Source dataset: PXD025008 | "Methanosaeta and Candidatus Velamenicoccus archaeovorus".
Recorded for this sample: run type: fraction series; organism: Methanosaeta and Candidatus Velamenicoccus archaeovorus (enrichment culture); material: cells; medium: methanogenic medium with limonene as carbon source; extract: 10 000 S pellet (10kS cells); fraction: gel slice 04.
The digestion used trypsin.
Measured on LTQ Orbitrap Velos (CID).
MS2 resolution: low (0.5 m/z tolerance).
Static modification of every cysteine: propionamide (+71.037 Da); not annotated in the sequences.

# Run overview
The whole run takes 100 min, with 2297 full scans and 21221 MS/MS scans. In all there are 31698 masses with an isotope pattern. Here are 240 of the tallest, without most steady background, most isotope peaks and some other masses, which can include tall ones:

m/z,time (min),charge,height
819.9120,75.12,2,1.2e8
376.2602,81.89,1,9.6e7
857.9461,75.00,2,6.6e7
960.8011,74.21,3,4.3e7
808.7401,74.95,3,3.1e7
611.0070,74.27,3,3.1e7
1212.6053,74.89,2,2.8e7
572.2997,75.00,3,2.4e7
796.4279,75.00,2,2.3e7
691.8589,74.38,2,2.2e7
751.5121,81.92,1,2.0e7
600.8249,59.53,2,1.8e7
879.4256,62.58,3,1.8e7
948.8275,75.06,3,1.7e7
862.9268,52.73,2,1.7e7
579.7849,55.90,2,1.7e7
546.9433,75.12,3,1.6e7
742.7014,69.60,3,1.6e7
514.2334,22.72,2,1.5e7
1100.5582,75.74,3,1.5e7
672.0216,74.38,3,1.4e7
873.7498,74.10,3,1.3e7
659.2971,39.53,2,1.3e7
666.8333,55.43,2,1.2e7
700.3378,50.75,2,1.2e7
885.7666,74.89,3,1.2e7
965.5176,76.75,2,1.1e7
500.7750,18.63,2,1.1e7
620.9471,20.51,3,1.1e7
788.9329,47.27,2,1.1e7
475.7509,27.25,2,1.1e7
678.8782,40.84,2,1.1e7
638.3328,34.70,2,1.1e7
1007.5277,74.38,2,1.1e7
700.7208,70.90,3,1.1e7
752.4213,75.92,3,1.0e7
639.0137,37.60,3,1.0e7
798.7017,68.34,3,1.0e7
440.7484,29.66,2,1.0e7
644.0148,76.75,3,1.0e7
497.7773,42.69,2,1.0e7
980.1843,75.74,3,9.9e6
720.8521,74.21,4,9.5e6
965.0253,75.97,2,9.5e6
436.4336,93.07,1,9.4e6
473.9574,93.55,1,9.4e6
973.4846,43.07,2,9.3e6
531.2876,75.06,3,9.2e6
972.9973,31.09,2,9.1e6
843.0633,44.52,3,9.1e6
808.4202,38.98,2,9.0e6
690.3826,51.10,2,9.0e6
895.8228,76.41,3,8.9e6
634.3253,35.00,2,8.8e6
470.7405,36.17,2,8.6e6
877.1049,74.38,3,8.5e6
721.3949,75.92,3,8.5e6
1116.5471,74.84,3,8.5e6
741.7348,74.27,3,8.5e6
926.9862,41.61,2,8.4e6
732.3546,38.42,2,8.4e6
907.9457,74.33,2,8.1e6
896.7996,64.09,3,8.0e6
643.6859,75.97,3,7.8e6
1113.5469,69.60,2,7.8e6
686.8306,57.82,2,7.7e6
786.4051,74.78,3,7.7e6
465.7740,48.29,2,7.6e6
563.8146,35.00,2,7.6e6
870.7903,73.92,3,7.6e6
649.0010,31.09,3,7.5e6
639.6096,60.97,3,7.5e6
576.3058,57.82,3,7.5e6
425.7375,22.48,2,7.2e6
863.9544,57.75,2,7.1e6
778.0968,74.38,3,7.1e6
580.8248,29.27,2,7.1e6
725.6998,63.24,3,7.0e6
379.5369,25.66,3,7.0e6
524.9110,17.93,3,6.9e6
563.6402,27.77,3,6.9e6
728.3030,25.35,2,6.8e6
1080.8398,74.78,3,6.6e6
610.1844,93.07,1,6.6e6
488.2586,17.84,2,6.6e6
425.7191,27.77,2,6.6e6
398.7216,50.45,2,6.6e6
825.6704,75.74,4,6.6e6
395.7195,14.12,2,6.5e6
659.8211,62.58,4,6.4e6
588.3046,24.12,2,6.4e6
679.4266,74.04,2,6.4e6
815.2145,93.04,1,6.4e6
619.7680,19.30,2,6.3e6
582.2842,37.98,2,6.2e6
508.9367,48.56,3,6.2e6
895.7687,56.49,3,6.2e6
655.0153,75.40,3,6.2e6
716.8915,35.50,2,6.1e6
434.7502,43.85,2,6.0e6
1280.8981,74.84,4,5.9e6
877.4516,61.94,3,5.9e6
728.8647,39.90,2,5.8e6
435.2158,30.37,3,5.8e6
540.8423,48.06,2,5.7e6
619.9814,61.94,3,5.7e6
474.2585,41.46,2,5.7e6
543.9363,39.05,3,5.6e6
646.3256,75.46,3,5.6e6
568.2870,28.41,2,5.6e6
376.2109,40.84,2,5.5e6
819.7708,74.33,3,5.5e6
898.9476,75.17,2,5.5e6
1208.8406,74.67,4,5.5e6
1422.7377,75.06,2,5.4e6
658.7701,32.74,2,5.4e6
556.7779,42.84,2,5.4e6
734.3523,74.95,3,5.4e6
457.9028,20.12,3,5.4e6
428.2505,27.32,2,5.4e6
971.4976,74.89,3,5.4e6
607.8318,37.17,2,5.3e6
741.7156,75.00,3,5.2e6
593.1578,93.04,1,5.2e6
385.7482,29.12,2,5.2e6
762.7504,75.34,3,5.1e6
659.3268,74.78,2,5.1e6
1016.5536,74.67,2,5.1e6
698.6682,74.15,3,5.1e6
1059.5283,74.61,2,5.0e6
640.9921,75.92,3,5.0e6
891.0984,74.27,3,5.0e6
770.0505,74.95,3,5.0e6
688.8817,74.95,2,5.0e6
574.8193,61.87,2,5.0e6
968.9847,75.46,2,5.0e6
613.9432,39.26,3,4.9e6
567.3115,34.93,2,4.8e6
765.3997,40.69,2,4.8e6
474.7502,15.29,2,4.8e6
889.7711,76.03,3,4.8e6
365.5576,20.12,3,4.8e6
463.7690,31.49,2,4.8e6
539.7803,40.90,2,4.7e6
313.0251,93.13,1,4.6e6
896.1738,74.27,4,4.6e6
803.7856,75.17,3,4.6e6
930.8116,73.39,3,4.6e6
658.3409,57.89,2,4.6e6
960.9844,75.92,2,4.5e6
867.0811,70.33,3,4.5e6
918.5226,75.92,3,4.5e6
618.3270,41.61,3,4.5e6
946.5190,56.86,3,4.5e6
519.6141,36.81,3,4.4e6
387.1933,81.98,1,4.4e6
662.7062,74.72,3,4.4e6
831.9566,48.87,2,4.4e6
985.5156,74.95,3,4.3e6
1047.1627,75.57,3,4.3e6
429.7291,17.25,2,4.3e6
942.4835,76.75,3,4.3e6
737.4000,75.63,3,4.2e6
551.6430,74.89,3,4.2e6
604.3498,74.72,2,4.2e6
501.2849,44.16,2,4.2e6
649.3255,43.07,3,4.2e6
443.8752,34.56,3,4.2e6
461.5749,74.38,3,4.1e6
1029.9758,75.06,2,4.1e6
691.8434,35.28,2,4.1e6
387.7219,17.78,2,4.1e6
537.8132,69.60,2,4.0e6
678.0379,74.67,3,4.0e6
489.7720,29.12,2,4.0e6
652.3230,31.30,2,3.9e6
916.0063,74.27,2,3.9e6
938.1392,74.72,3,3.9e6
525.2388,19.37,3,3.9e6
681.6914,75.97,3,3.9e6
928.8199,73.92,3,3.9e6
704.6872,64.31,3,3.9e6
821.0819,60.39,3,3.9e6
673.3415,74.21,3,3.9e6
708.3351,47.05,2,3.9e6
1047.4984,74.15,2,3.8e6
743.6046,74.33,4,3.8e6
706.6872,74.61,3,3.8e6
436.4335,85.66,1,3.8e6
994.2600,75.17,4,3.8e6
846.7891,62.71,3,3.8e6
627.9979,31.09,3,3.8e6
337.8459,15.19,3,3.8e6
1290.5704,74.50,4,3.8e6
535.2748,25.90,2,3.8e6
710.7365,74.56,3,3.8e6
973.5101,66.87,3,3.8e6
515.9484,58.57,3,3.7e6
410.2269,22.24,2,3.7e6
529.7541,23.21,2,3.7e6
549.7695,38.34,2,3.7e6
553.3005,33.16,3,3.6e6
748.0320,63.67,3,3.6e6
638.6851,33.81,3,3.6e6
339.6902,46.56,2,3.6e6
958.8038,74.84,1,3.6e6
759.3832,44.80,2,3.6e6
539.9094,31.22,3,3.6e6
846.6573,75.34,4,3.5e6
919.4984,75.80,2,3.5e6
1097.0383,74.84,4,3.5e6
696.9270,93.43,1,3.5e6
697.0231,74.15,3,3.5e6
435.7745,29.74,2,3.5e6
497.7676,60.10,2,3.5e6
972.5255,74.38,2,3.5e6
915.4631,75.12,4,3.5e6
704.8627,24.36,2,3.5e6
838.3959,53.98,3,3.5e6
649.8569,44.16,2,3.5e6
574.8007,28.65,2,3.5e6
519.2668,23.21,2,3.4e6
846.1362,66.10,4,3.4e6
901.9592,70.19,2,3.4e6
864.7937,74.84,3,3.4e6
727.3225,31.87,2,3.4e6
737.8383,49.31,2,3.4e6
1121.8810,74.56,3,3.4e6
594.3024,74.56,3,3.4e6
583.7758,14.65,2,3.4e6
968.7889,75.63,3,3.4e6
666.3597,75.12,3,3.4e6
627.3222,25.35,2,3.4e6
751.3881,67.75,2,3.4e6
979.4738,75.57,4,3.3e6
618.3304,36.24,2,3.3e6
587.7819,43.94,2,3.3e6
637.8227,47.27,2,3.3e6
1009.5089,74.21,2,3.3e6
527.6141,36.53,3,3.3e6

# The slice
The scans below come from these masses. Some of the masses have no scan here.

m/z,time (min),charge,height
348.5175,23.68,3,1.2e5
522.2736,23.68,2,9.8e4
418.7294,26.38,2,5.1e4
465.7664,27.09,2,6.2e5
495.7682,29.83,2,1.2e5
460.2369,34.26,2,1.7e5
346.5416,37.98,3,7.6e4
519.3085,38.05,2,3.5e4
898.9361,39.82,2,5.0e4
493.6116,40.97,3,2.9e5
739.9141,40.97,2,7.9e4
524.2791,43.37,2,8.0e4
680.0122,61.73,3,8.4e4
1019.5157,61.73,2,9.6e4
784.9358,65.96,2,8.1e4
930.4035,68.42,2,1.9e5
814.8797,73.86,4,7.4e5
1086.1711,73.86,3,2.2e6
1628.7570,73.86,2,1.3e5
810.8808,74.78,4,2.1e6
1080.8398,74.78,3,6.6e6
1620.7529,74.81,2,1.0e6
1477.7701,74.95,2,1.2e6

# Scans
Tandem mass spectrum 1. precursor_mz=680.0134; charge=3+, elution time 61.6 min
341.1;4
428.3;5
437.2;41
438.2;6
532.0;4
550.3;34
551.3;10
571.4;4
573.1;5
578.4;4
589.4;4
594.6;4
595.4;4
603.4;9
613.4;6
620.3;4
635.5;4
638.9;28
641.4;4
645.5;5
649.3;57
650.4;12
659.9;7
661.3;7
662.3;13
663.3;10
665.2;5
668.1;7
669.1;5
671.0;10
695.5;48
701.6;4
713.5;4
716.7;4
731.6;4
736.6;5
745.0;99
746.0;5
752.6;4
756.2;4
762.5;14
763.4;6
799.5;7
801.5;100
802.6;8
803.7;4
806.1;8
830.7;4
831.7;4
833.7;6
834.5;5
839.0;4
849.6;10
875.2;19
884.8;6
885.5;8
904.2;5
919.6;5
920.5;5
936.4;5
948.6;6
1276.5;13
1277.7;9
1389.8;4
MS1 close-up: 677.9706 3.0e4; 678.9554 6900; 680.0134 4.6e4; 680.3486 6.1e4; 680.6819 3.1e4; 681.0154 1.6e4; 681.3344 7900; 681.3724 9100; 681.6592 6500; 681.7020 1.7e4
Rank 1: AVVASGQGEYQDAIVLFDR (0.99)
Interpreted peaks:
b16++: 801.5
b15++: 745.0
y5+: 649.3
b14++: 695.5
y3+: 437.2
y4+: 550.3
b13++: 638.9
b17++: 875.2
y6+: 762.5
b13+: 1276.5
y5+ 13C: 650.4
y4+ 13C: 551.3
y15++: 849.6
b13+ 13C: 1277.7
b12++: 603.4
y14++: 806.1
y8+: 948.6
y6+ 13C: 763.4
b7+: 613.4
y3+ 13C: 438.2
b5+: 428.3
y12++: 713.5
b7-H2O+: 595.4
b4+: 341.1
y10++: 620.3
b14+: 1389.8

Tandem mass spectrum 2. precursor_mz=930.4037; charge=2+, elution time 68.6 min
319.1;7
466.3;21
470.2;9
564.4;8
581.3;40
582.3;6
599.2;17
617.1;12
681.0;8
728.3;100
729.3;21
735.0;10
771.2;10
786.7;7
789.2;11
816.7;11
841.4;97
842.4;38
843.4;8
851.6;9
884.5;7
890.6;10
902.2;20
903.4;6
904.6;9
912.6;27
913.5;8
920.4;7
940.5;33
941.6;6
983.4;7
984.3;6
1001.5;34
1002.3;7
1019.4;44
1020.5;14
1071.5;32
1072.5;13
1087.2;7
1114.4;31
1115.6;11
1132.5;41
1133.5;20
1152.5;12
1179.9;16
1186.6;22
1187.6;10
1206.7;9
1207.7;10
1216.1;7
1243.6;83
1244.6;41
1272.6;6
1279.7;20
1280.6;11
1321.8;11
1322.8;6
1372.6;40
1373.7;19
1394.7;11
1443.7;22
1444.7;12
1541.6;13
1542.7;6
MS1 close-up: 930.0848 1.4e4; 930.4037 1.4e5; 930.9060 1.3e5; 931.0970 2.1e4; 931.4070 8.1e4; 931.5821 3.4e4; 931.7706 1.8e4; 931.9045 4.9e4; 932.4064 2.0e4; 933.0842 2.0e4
Rank 1: GTEEAEGDMVIFDFGDK (0.99)
Interpreted peaks:
y6+: 728.3
y7+: 841.4
y11+: 1243.6
b10+: 1019.4
y11+ 13C: 1244.6
b11+: 1132.5
y5+: 581.3
y12+: 1372.6
y7+ 13C: 842.4
b10-H2O+: 1001.5
y8+: 940.5
y9+: 1071.5
b11-H2O+: 1114.4
y10+: 1186.6
y13+: 1443.7
y6+ 13C: 729.3
y4+: 466.3
y16++ or b9-H2O+: 902.2
b11+ 13C: 1133.5
b12+: 1279.7
y12+ 13C: 1373.7
b6-H2O+: 599.2
b10+ 13C: 1020.5
y9+ 13C: 1072.5
b14+: 1541.6
b6+: 617.1
y13+ 13C: 1444.7
b11-H2O+ 13C: 1115.6
b8+: 789.2
b12+ 13C: 1280.6
b13+: 1394.7
b8-H2O+: 771.2
y10+ 13C: 1187.6
y15++: 851.6
b5-H2O+: 470.2
y3+: 319.1
b10-H2O+ 13C: 1002.3
b9+: 920.4
y5+ 13C: 582.3
b14+ 13C: 1542.7
y8+ 13C: 941.6

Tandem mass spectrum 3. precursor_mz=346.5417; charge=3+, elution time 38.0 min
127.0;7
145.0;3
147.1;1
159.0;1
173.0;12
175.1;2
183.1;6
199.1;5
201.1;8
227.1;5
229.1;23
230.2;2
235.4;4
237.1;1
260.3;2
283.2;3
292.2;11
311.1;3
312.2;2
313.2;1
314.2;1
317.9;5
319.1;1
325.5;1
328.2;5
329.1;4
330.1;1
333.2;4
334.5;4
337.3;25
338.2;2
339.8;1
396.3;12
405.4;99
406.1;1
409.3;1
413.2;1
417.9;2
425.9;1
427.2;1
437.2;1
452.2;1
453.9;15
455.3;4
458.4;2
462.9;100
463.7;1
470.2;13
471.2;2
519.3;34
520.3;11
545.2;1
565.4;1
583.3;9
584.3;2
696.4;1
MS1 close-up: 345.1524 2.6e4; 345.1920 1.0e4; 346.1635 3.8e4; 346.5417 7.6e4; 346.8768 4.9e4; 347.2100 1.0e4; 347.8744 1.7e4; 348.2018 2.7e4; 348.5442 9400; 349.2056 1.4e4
Rank 1: IDILIGTHR (0.99)
Interpreted peaks:
y8++: 462.9
y7++: 405.4
b2+: 229.1
y8-H2O++: 453.9
y4+: 470.2
y7-H2O++ or y3-NH3+: 396.3
y5++: 292.2
y5+: 583.3
a2+: 201.1
b4+: 455.3
y5-H2O++: 283.2
y4+ 13C: 471.2
y5+ 13C: 584.3

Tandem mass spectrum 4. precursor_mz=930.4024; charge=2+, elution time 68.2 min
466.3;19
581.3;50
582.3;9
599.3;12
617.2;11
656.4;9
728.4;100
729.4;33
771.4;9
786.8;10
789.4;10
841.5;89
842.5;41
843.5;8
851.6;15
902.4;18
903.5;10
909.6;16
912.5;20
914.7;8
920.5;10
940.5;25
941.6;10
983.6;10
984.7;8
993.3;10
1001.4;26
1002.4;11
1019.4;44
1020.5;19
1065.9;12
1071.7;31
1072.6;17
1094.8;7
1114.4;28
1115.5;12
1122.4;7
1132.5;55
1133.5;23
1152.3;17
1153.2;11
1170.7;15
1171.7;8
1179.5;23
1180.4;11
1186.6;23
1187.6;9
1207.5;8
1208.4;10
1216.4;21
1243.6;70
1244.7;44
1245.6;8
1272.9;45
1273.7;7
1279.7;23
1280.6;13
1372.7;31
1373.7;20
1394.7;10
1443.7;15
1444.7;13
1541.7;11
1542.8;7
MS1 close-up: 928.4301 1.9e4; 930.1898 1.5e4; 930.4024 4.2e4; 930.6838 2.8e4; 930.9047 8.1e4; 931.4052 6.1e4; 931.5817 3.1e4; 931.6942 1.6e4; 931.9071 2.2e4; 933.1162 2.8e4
Same precursor as scan 2 and at about the same time. Shared peaks include scan 2's y7+, y8+, y9+, y10+, y11+, y12+, y13+ and y15++.
Rank 1: GTEEAEGDMVIFDFGDK (0.99)
Interpreted peaks:
y6+: 728.4
y7+: 841.5
y11+: 1243.6
b11+: 1132.5
y5+: 581.3
y11+ 13C: 1244.7
b10+: 1019.4
y7+ 13C: 842.5
y6+ 13C: 729.4
y9+: 1071.7
y12+: 1372.7
b10-H2O+: 1001.4
y8+: 940.5
b12+: 1279.7
b11+ 13C: 1133.5
y10+: 1186.6
y12+ 13C: 1373.7
y4+: 466.3
b10+ 13C: 1020.5
b9-H2O+: 902.4
y9+ 13C: 1072.6
y15++: 851.6
y13+: 1443.7
b12+ 13C: 1280.6
y13+ 13C: 1444.7
b6-H2O+: 599.3
b14+: 1541.7
b10-H2O+ 13C: 1002.4
b6+: 617.2
b9-H2O+ 13C: 903.5
b8+: 789.4
y14++: 786.8
b13+: 1394.7
y8+ 13C: 941.6
b9+: 920.5
y5+ 13C: 582.3
y10+ 13C: 1187.6
b8-H2O+: 771.4
b7-H2O+: 656.4
b14+ 13C: 1542.8

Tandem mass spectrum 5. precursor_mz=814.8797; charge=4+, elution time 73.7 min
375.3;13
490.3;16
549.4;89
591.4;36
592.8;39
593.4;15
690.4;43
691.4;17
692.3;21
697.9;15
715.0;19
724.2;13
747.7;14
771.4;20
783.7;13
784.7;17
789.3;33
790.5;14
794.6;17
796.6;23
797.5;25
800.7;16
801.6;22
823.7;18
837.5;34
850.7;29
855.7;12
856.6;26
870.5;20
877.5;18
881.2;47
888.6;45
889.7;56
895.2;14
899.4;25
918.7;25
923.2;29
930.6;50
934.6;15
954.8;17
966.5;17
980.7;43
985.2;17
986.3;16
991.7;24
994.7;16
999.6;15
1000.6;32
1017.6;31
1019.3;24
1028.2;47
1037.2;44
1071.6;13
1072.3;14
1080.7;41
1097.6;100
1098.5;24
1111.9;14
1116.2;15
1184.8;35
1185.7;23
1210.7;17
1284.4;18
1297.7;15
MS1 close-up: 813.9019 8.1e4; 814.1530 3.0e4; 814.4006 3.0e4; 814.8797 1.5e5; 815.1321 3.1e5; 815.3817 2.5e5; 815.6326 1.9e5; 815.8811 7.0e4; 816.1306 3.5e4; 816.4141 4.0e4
Rank 1: STATTLDVVEGM[Oxidation]QFDQGYLSPYFVTDAER (0.99)
Interpreted peaks:
y9+: 1097.6
y9++: 549.4
b19-H2O++: 1028.2
y15++: 881.2
b9+: 888.6
b19++: 1037.2
y6+ or b7+: 690.4
b18++: 980.7
b20++: 1080.7
y5+: 591.4
y10+: 1184.8
y7+: 837.5
y8+: 1000.6
b10+: 1017.6
b15-H2O++: 797.5
y9+ 13C: 1098.5
y10+ 13C: 1185.7
b16++ or b9-H2O+: 870.5
b8-H2O+: 771.4
y22++ or b23++: 1284.4
y14++: 823.7
b22++: 1210.7
y16++: 954.8
y4+: 490.3
b10-H2O+: 999.6
y11+: 1297.7
b20-H2O++: 1071.6
y3+: 375.3

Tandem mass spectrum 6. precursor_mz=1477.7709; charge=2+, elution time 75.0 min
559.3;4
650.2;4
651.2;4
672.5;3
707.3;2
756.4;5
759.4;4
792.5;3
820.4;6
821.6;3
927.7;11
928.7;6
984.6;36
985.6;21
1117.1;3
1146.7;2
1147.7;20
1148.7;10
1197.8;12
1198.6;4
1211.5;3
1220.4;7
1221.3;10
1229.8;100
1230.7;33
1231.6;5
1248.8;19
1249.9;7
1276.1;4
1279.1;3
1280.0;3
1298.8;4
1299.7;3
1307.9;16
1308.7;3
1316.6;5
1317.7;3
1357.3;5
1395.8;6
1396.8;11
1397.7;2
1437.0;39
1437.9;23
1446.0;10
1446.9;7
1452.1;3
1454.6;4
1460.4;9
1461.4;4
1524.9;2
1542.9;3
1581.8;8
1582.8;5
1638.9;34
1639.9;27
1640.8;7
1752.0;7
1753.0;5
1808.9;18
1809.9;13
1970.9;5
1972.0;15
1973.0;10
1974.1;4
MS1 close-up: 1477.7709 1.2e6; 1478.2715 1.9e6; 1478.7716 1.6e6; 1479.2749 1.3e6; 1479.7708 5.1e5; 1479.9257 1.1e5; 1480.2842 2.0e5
Rank 1: no confident match

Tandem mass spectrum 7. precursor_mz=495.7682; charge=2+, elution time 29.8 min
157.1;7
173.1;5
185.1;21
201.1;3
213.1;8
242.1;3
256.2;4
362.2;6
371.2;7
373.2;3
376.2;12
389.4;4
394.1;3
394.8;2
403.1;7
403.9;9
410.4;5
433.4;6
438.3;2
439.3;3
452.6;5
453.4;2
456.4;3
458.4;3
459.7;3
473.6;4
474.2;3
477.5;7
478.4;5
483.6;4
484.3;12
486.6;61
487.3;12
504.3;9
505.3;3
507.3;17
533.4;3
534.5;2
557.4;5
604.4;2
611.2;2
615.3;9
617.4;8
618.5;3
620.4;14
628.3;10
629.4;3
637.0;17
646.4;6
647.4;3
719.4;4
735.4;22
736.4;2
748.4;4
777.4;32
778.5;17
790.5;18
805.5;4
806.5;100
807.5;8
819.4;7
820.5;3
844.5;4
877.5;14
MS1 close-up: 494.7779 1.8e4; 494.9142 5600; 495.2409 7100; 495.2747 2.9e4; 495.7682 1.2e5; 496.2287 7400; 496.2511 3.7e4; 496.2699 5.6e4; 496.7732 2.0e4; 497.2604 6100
Rank 1: LAADIMTQK (0.99)
Interpreted peaks:
y7+: 806.5
p-H2O++: 486.6
y6+: 735.4
b2+: 185.1
y4+: 507.3
y8+: 877.5
y5+: 620.4
y3+: 376.2
b5+: 484.3
y7++: 403.9
b6+: 615.3
y7+ 13C: 807.5
b4+: 371.2
a2+: 157.1
b8+: 844.5
b3+: 256.2
y8++: 439.3
y6+ 13C: 736.4

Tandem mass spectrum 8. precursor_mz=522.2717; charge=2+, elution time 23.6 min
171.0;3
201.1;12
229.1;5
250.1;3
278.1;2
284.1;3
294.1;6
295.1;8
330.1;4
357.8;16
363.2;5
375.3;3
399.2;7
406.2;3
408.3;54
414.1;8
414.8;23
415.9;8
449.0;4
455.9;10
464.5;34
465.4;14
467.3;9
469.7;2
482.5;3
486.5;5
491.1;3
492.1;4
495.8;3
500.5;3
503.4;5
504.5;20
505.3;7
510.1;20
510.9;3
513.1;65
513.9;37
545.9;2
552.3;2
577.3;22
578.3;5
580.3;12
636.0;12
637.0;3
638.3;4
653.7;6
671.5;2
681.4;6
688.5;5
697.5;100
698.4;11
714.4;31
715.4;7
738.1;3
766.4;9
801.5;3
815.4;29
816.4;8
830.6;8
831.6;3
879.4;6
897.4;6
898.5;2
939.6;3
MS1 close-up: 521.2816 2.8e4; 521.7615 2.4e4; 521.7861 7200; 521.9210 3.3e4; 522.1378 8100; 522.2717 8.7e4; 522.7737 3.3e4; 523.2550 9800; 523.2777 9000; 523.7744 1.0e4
Rank 1: DLTHITSEK (0.99)
Interpreted peaks:
p-H2O++: 513.1
y7++: 408.3
y4+ or y8++: 464.5
y6+: 714.4
y7+: 815.4
y5+: 577.3
y6++: 357.8
a2+: 201.1
b5+: 580.3
y8-H2O++: 455.9
b4+: 467.3
y7+ 13C: 816.4
y6+ 13C: 715.4
b6+: 681.4
b8-H2O+: 879.4
b8+: 897.4
b2+: 229.1
y3+: 363.2
y5+ 13C: 578.3
b3+: 330.1
a5+: 552.3
b8+ 13C: 898.5

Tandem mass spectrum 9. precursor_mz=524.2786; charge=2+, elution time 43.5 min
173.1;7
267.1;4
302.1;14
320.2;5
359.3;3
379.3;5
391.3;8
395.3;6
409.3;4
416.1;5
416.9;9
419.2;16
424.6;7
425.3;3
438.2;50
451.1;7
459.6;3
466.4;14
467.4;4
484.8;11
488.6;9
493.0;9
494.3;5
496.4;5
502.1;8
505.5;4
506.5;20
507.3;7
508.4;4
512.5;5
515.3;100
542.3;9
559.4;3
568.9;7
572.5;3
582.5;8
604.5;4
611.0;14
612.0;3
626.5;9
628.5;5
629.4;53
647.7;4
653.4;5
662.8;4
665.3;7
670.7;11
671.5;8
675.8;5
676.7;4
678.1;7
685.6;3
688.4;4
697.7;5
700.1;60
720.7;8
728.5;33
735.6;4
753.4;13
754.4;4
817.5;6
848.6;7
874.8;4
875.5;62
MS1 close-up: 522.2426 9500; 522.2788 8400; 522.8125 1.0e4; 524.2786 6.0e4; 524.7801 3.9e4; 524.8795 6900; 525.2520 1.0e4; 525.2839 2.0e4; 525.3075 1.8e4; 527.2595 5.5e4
Rank 1: ATFVYATFK (0.99)
Interpreted peaks:
p-H2O++: 515.3
y7+: 875.5
y5+: 629.4
y7++: 438.2
y6+: 728.5
b4+: 419.2
y4+: 466.4
b3-H2O+: 302.1
a4+: 391.3
b2+: 173.1
y3+: 395.3
b3+: 320.2
b6+: 653.4
y4+ 13C: 467.4

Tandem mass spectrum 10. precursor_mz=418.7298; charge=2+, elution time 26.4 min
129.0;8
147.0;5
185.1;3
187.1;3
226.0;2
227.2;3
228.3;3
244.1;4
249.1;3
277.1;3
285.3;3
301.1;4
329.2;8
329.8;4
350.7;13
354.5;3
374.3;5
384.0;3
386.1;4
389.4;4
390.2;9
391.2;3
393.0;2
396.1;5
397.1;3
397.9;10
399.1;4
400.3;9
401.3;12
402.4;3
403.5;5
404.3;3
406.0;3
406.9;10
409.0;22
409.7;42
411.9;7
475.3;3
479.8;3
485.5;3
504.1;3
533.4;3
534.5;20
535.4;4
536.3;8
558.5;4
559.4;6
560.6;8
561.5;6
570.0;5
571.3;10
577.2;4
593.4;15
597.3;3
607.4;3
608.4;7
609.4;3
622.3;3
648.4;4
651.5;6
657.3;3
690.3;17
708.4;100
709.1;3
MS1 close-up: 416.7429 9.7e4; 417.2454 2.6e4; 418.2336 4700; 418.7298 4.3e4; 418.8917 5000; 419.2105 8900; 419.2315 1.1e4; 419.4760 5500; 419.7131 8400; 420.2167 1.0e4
Rank 1: GAGDIYIK (0.60); KGDEFLK (0.20)
More than one peptide fits the precursor and some of the fragments.
Interpreted peaks for the leading candidate:
y6+: 708.4
p-H2O++: 409.7
b7+: 690.3
y7++: 390.2
y4+: 536.3
y1+: 147.0
b4+: 301.1
b6+: 577.2

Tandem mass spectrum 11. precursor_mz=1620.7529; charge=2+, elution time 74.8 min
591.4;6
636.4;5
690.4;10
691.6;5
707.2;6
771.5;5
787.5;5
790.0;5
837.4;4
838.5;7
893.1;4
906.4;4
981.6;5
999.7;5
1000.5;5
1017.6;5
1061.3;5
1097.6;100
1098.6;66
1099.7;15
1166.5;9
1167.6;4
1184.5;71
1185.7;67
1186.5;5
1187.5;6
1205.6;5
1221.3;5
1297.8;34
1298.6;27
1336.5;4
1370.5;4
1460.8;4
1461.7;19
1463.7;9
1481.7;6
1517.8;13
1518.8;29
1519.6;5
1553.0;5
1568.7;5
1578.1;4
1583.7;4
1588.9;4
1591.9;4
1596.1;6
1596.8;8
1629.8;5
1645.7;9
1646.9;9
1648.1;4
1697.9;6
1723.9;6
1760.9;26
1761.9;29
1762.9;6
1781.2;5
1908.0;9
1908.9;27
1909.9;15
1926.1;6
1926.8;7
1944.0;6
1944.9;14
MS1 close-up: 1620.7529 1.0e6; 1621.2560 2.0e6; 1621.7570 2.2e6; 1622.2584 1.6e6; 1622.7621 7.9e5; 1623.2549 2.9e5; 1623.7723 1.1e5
Against scan 5, the neutral mass is about 16.00 Da lighter. Shared peaks include that scan's b10+, y5+, y7+, y9+, y10+ and y11+.
Rank 1: STATTLDVVEGMQFDQGYLSPYFVTDAER (0.99)
Interpreted peaks:
y9+: 1097.6
y10+: 1184.5
y10+ 13C: 1185.7
y9+ 13C: 1098.6
y11+: 1297.8
y15+ 13C: 1761.9
y11+ 13C: 1298.6
y15+: 1760.9
y13+: 1517.8
y6+ or b7+: 690.4
y14+: 1645.7
y14+ 13C: 1646.9
y10-H2O+: 1166.5
y16+: 1908.0
b14-NH3+: 1463.7
b12-H2O+: 1187.5
b16+: 1723.9
y5+: 591.4
b18-H2O+: 1926.1
b18+: 1944.0
b10-H2O+: 999.7
b8-H2O+: 771.5
b12+: 1205.6
b10+: 1017.6
y7+: 837.4
y12+: 1460.8

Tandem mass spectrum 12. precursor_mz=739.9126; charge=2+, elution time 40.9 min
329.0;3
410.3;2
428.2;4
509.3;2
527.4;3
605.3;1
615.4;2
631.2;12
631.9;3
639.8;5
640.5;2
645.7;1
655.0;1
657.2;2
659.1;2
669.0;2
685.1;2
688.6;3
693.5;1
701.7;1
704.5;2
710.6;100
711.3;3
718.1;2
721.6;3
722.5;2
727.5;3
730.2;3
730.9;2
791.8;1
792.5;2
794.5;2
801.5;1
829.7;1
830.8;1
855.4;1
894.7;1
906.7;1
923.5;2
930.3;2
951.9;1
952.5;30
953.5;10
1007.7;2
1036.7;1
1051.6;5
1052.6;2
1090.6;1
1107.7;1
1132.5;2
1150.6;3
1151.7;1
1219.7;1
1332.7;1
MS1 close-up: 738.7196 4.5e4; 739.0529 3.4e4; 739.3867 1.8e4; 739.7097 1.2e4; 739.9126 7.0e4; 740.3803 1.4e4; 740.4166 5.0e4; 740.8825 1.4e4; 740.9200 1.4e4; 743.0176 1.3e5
Rank 1: TVQVVPHITDEIK (0.99)
Interpreted peaks:
y8+: 952.5
y11-H2O++: 631.2
y8+ 13C: 953.5
y9+: 1051.6
y11++: 639.8
b4+: 428.2
y10+: 1150.6
b5+: 527.4
y9+ 13C: 1052.6
y10+ 13C: 1151.7

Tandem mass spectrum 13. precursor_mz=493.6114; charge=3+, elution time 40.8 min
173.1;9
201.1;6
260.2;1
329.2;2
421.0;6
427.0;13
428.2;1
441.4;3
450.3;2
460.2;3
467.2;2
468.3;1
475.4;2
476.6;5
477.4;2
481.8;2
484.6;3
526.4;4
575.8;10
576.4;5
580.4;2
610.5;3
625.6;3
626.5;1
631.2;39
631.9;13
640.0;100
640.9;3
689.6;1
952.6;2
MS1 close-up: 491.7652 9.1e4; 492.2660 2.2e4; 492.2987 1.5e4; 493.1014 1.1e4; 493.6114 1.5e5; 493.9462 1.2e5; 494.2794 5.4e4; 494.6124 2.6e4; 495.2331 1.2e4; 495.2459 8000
Rank 1: TVQVVPHITDEIK (0.99)
Interpreted peaks:
y11++: 640.0
y11-H2O++ or y11-NH3++: 631.2
y11+++: 427.0
y10++: 575.8
a2+: 173.1
b2+: 201.1
y8++: 476.6
y9++: 526.4
b11++: 610.5
y12+++: 460.2
y8+: 952.6
b3+: 329.2
y2+: 260.2

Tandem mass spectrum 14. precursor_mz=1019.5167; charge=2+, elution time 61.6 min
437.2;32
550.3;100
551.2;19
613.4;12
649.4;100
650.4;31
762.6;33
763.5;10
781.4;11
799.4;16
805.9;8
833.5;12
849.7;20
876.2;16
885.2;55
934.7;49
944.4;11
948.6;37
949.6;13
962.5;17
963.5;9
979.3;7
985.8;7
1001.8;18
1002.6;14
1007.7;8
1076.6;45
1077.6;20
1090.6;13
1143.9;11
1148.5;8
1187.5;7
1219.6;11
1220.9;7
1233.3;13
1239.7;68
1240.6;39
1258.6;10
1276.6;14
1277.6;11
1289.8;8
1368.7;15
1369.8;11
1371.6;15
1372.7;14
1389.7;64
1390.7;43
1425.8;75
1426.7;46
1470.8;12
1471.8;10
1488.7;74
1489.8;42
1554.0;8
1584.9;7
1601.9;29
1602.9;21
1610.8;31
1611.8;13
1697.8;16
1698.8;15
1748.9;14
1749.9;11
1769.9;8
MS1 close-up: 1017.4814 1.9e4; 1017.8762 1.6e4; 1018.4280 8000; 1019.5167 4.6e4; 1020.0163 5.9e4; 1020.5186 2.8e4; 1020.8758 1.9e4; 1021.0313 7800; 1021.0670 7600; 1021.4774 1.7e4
Same neutral mass as scan 1, in a different charge state and at about the same time. Recurring here: that scan's b14+, y3+, y4+, y5+, y6+, y8+, y14++ and y15++.
Rank 1: AVVASGQGEYQDAIVLFDR (0.99)
Interpreted peaks:
y4+: 550.3
y5+: 649.4
y12+: 1425.8
b15+: 1488.7
y10+: 1239.7
b14+: 1389.7
y16++: 885.2
y17++: 934.7
y12+ 13C: 1426.7
y9+: 1076.6
b14+ 13C: 1390.7
b15+ 13C: 1489.8
y10+ 13C: 1240.6
y8+: 948.6
y6+: 762.6
y3+: 437.2
y5+ 13C: 650.4
y14+: 1610.8
b16+: 1601.9
b16+ 13C: 1602.9
y15++: 849.7
y9+ 13C: 1077.6
y4+ 13C: 551.2
b10+: 962.5
b9+: 799.4
y15+: 1697.8
b14-H2O+: 1371.6
y11+: 1368.7
y15+ 13C: 1698.8
b13+: 1276.6
b17+: 1748.9
b11+: 1090.6
y8+ 13C: 949.6
y14+ 13C: 1611.8
y7+: 833.5
b15-H2O+: 1470.8
b7+: 613.4
b13+ 13C: 1277.6
y11+ 13C: 1369.8
b17+ 13C: 1749.9
b9-H2O+: 781.4
b10-H2O+: 944.4
b13-H2O+: 1258.6
b15-H2O+ 13C: 1471.8
y6+ 13C: 763.5
b10+ 13C: 963.5
y13+: 1554.0
y14++: 805.9
b16-NH3+: 1584.9
b12-H2O+: 1187.5

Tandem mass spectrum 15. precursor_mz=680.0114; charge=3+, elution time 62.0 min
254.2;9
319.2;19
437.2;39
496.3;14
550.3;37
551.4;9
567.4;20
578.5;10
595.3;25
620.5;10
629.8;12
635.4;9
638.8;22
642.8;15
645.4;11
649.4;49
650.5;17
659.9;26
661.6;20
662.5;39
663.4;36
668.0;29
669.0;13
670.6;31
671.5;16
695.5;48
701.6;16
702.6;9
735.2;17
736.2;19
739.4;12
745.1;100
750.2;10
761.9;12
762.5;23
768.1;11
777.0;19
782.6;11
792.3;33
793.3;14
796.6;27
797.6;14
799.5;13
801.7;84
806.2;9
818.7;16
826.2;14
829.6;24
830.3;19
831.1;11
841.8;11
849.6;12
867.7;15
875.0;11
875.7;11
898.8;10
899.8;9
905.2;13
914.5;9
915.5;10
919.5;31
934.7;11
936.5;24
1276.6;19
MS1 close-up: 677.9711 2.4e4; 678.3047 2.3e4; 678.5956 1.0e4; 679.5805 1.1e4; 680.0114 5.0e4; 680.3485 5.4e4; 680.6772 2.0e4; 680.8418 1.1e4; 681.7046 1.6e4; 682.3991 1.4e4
The same precursor as scan 1 and at about the same time. Shared peaks include scan 1's b17++, y3+, y4+, y5+, y6+, y10++, y14++ and y15++.
Rank 1: AVVASGQGEYQDAIVLFDR (0.99)
Interpreted peaks:
b15++: 745.1
b16++: 801.7
y5+: 649.4
b14++: 695.5
y3+: 437.2
y4+: 550.3
y6+: 762.5
b13++: 638.8
b13+: 1276.6
y5+ 13C: 650.5
b9+: 799.5
y15++: 849.6
b13-H2O++: 629.8
b17++: 875.0
y17++: 934.7
y10++: 620.5
y4+ 13C: 551.4
y14++: 806.2

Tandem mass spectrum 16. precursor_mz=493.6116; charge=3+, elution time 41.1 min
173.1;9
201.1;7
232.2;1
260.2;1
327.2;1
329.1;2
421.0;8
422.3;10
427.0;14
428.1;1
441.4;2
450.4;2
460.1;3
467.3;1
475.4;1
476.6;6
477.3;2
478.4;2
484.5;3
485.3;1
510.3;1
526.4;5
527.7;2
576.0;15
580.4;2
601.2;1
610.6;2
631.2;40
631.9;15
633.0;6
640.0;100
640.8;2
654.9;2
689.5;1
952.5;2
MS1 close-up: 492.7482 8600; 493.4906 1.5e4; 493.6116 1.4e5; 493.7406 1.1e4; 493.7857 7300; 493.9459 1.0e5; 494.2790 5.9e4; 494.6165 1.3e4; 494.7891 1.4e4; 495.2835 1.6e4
The same precursor as scan 13 and at about the same time. Shared peaks include scan 13's b11++, y8+, y8++, y9++, y10++, y11++, y11+++ and y12+++.
Rank 1: TVQVVPHITDEIK (0.99)
Interpreted peaks:
y11++: 640.0
y11-H2O++ or y11-NH3++: 631.2
y10++: 576.0
y11+++: 427.0
a2+: 173.1
b2+: 201.1
y8++: 476.6
y9++: 526.4
y12+++: 460.1
y8+: 952.5
b11++: 610.6

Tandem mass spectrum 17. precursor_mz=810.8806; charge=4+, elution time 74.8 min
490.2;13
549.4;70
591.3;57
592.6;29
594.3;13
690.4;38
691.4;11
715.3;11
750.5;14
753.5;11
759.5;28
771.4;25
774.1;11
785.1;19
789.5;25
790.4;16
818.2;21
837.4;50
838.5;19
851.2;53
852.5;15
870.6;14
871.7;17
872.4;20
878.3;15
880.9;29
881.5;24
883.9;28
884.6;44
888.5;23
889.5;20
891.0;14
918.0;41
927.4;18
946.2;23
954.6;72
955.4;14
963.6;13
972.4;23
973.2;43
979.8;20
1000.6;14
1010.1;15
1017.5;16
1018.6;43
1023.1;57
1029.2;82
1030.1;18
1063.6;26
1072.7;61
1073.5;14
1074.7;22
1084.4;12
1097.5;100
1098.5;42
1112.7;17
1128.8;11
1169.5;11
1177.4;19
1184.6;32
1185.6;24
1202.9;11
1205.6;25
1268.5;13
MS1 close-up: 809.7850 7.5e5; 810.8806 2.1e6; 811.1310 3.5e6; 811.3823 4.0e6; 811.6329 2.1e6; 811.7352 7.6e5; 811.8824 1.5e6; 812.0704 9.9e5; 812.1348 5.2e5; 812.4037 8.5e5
Same neutral mass as scan 11, in a different charge state and at about the same time. Shared peaks include that scan's b10+, b12+, y5+, y7+, y9+ and y10+.
Rank 1: STATTLDVVEGMQFDQGYLSPYFVTDAER (0.99)
Interpreted peaks:
y9+: 1097.5
b19++: 1029.2
y16++: 954.6
y9++: 549.4
b20++: 1072.7
y5+: 591.3
y7+: 837.4
y17++: 1018.6
y9+ 13C: 1098.5
y6+ or b7+: 690.4
y10+: 1184.6
y15++: 880.9
y13++: 759.5
b20-H2O++: 1063.6
b12+: 1205.6
b8-H2O+: 771.4
b8+: 789.5
y10+ 13C: 1185.6
b9+: 888.5
b18++: 972.4
y7+ 13C: 838.5
y20++: 1177.4
y19++: 1112.7
b8+ 13C: 790.4
b10+: 1017.5
y8+: 1000.6
b17++: 891.0
y4+: 490.2
b18-H2O++: 963.6
y18++: 1084.4
b22++: 1202.9

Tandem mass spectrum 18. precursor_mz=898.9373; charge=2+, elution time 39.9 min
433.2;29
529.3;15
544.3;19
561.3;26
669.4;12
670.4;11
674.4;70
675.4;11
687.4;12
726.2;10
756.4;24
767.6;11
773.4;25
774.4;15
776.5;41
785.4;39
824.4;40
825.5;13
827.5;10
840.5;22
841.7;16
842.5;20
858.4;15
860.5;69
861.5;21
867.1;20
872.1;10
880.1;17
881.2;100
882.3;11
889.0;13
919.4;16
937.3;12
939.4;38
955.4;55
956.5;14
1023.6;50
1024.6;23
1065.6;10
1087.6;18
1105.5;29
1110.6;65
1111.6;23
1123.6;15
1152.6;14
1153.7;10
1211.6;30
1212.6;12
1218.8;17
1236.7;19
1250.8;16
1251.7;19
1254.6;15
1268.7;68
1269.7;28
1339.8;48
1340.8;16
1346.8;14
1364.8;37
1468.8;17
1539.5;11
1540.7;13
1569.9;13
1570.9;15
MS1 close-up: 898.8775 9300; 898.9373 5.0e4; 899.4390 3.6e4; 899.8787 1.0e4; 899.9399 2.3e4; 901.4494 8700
Rank 1: NITEAGTSYSVLQGNDK (0.99)
Interpreted peaks:
y6+: 674.4
y8+: 860.5
y12+: 1268.7
y10+: 1110.6
y9+: 1023.6
y13+: 1339.8
y15-H2O++: 776.5
y15++: 785.4
b13+: 1364.8
y11+: 1211.6
b11-H2O+: 1105.5
y4+: 433.2
y12+ 13C: 1269.7
y5+: 561.3
y7+: 773.4
b8-H2O+: 756.4
y10+ 13C: 1111.6
y8+ 13C: 861.5
b12+: 1236.7
y5-NH3+: 544.3
y14+: 1468.8
b9-H2O+: 919.4
y13+ 13C: 1340.8
y15+ 13C: 1570.9
b5+: 529.3
b11+: 1123.6
b13-H2O+: 1346.8
y15+: 1569.9
b7-H2O+: 669.4
b7+: 687.4
y11+ 13C: 1212.6
y6+ 13C: 675.4

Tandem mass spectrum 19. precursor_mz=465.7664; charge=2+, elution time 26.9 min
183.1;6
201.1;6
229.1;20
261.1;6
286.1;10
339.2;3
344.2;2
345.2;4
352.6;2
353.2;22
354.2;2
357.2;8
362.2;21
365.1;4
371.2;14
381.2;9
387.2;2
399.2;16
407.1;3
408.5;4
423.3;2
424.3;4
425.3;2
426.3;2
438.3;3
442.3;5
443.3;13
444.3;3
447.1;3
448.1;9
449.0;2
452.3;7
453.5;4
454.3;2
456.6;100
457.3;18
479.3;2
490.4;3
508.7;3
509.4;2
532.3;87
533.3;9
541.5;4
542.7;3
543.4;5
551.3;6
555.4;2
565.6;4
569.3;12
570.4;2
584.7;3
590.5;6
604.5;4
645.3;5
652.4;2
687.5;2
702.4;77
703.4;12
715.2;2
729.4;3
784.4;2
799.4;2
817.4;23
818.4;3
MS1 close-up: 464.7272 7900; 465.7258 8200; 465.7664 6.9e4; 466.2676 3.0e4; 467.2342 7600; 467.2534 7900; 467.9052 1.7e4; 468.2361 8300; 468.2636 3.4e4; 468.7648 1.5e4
Rank 1: IDGLAVTNK (0.99)
Interpreted peaks:
p-H2O++: 456.6
y5+: 532.3
y7+: 702.4
y8+: 817.4
y3+: 362.2
b2+: 229.1
b4+: 399.2
a4+: 371.2
y4-H2O+: 443.3
b6+: 569.3
y7+ 13C: 703.4
b3+: 286.1
y5+ 13C: 533.3
b4-H2O+: 381.2
b5-H2O+: 452.3
y2+: 261.1
a2+: 201.1
b6-H2O+: 551.3
y6+: 645.3
a5+: 442.3
y3-NH3+: 345.2
y8+ 13C: 818.4
b7-H2O+: 652.4
y8-H2O+: 799.4
b6+ 13C: 570.4
b8+: 784.4

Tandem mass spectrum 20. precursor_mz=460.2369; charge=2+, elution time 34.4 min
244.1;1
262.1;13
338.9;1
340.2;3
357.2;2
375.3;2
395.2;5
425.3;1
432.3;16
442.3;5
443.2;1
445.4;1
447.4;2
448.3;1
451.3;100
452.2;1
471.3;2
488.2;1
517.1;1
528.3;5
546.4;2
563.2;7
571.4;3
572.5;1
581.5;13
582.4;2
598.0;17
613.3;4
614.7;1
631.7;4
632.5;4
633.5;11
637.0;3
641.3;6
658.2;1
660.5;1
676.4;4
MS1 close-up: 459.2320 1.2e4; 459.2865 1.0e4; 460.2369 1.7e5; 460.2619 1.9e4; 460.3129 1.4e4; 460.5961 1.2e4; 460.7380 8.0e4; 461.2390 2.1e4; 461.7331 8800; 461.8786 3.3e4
Rank 1: QDLMGISR (0.99)
Interpreted peaks:
p-H2O++: 451.3
y4+: 432.3
y2+: 262.1
y5+: 563.2
b6-NH3+: 641.3
b5-NH3+: 528.3
y6+: 676.4
b3-NH3+: 340.2

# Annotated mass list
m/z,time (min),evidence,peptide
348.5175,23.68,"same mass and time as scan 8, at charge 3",DLTHITSEK
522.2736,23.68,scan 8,DLTHITSEK
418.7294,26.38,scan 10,GAGDIYIK (uncertain)
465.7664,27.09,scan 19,IDGLAVTNK
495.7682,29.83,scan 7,LAADIMTQK
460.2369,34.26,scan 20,QDLMGISR
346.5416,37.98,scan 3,IDILIGTHR
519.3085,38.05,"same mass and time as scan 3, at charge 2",IDILIGTHR
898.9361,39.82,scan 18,NITEAGTSYSVLQGNDK
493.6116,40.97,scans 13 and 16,TVQVVPHITDEIK
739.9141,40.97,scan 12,TVQVVPHITDEIK
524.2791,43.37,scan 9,ATFVYATFK
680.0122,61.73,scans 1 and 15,AVVASGQGEYQDAIVLFDR
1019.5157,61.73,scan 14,AVVASGQGEYQDAIVLFDR
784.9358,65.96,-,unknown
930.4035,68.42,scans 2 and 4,GTEEAEGDMVIFDFGDK
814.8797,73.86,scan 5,STATTLDVVEGM[Oxidation]QFDQGYLSPYFVTDAER
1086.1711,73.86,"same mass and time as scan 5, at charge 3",STATTLDVVEGM[Oxidation]QFDQGYLSPYFVTDAER
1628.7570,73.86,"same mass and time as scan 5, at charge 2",STATTLDVVEGM[Oxidation]QFDQGYLSPYFVTDAER
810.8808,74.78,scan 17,STATTLDVVEGMQFDQGYLSPYFVTDAER
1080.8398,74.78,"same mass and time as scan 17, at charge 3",STATTLDVVEGMQFDQGYLSPYFVTDAER
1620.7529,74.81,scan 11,STATTLDVVEGMQFDQGYLSPYFVTDAER
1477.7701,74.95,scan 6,unknown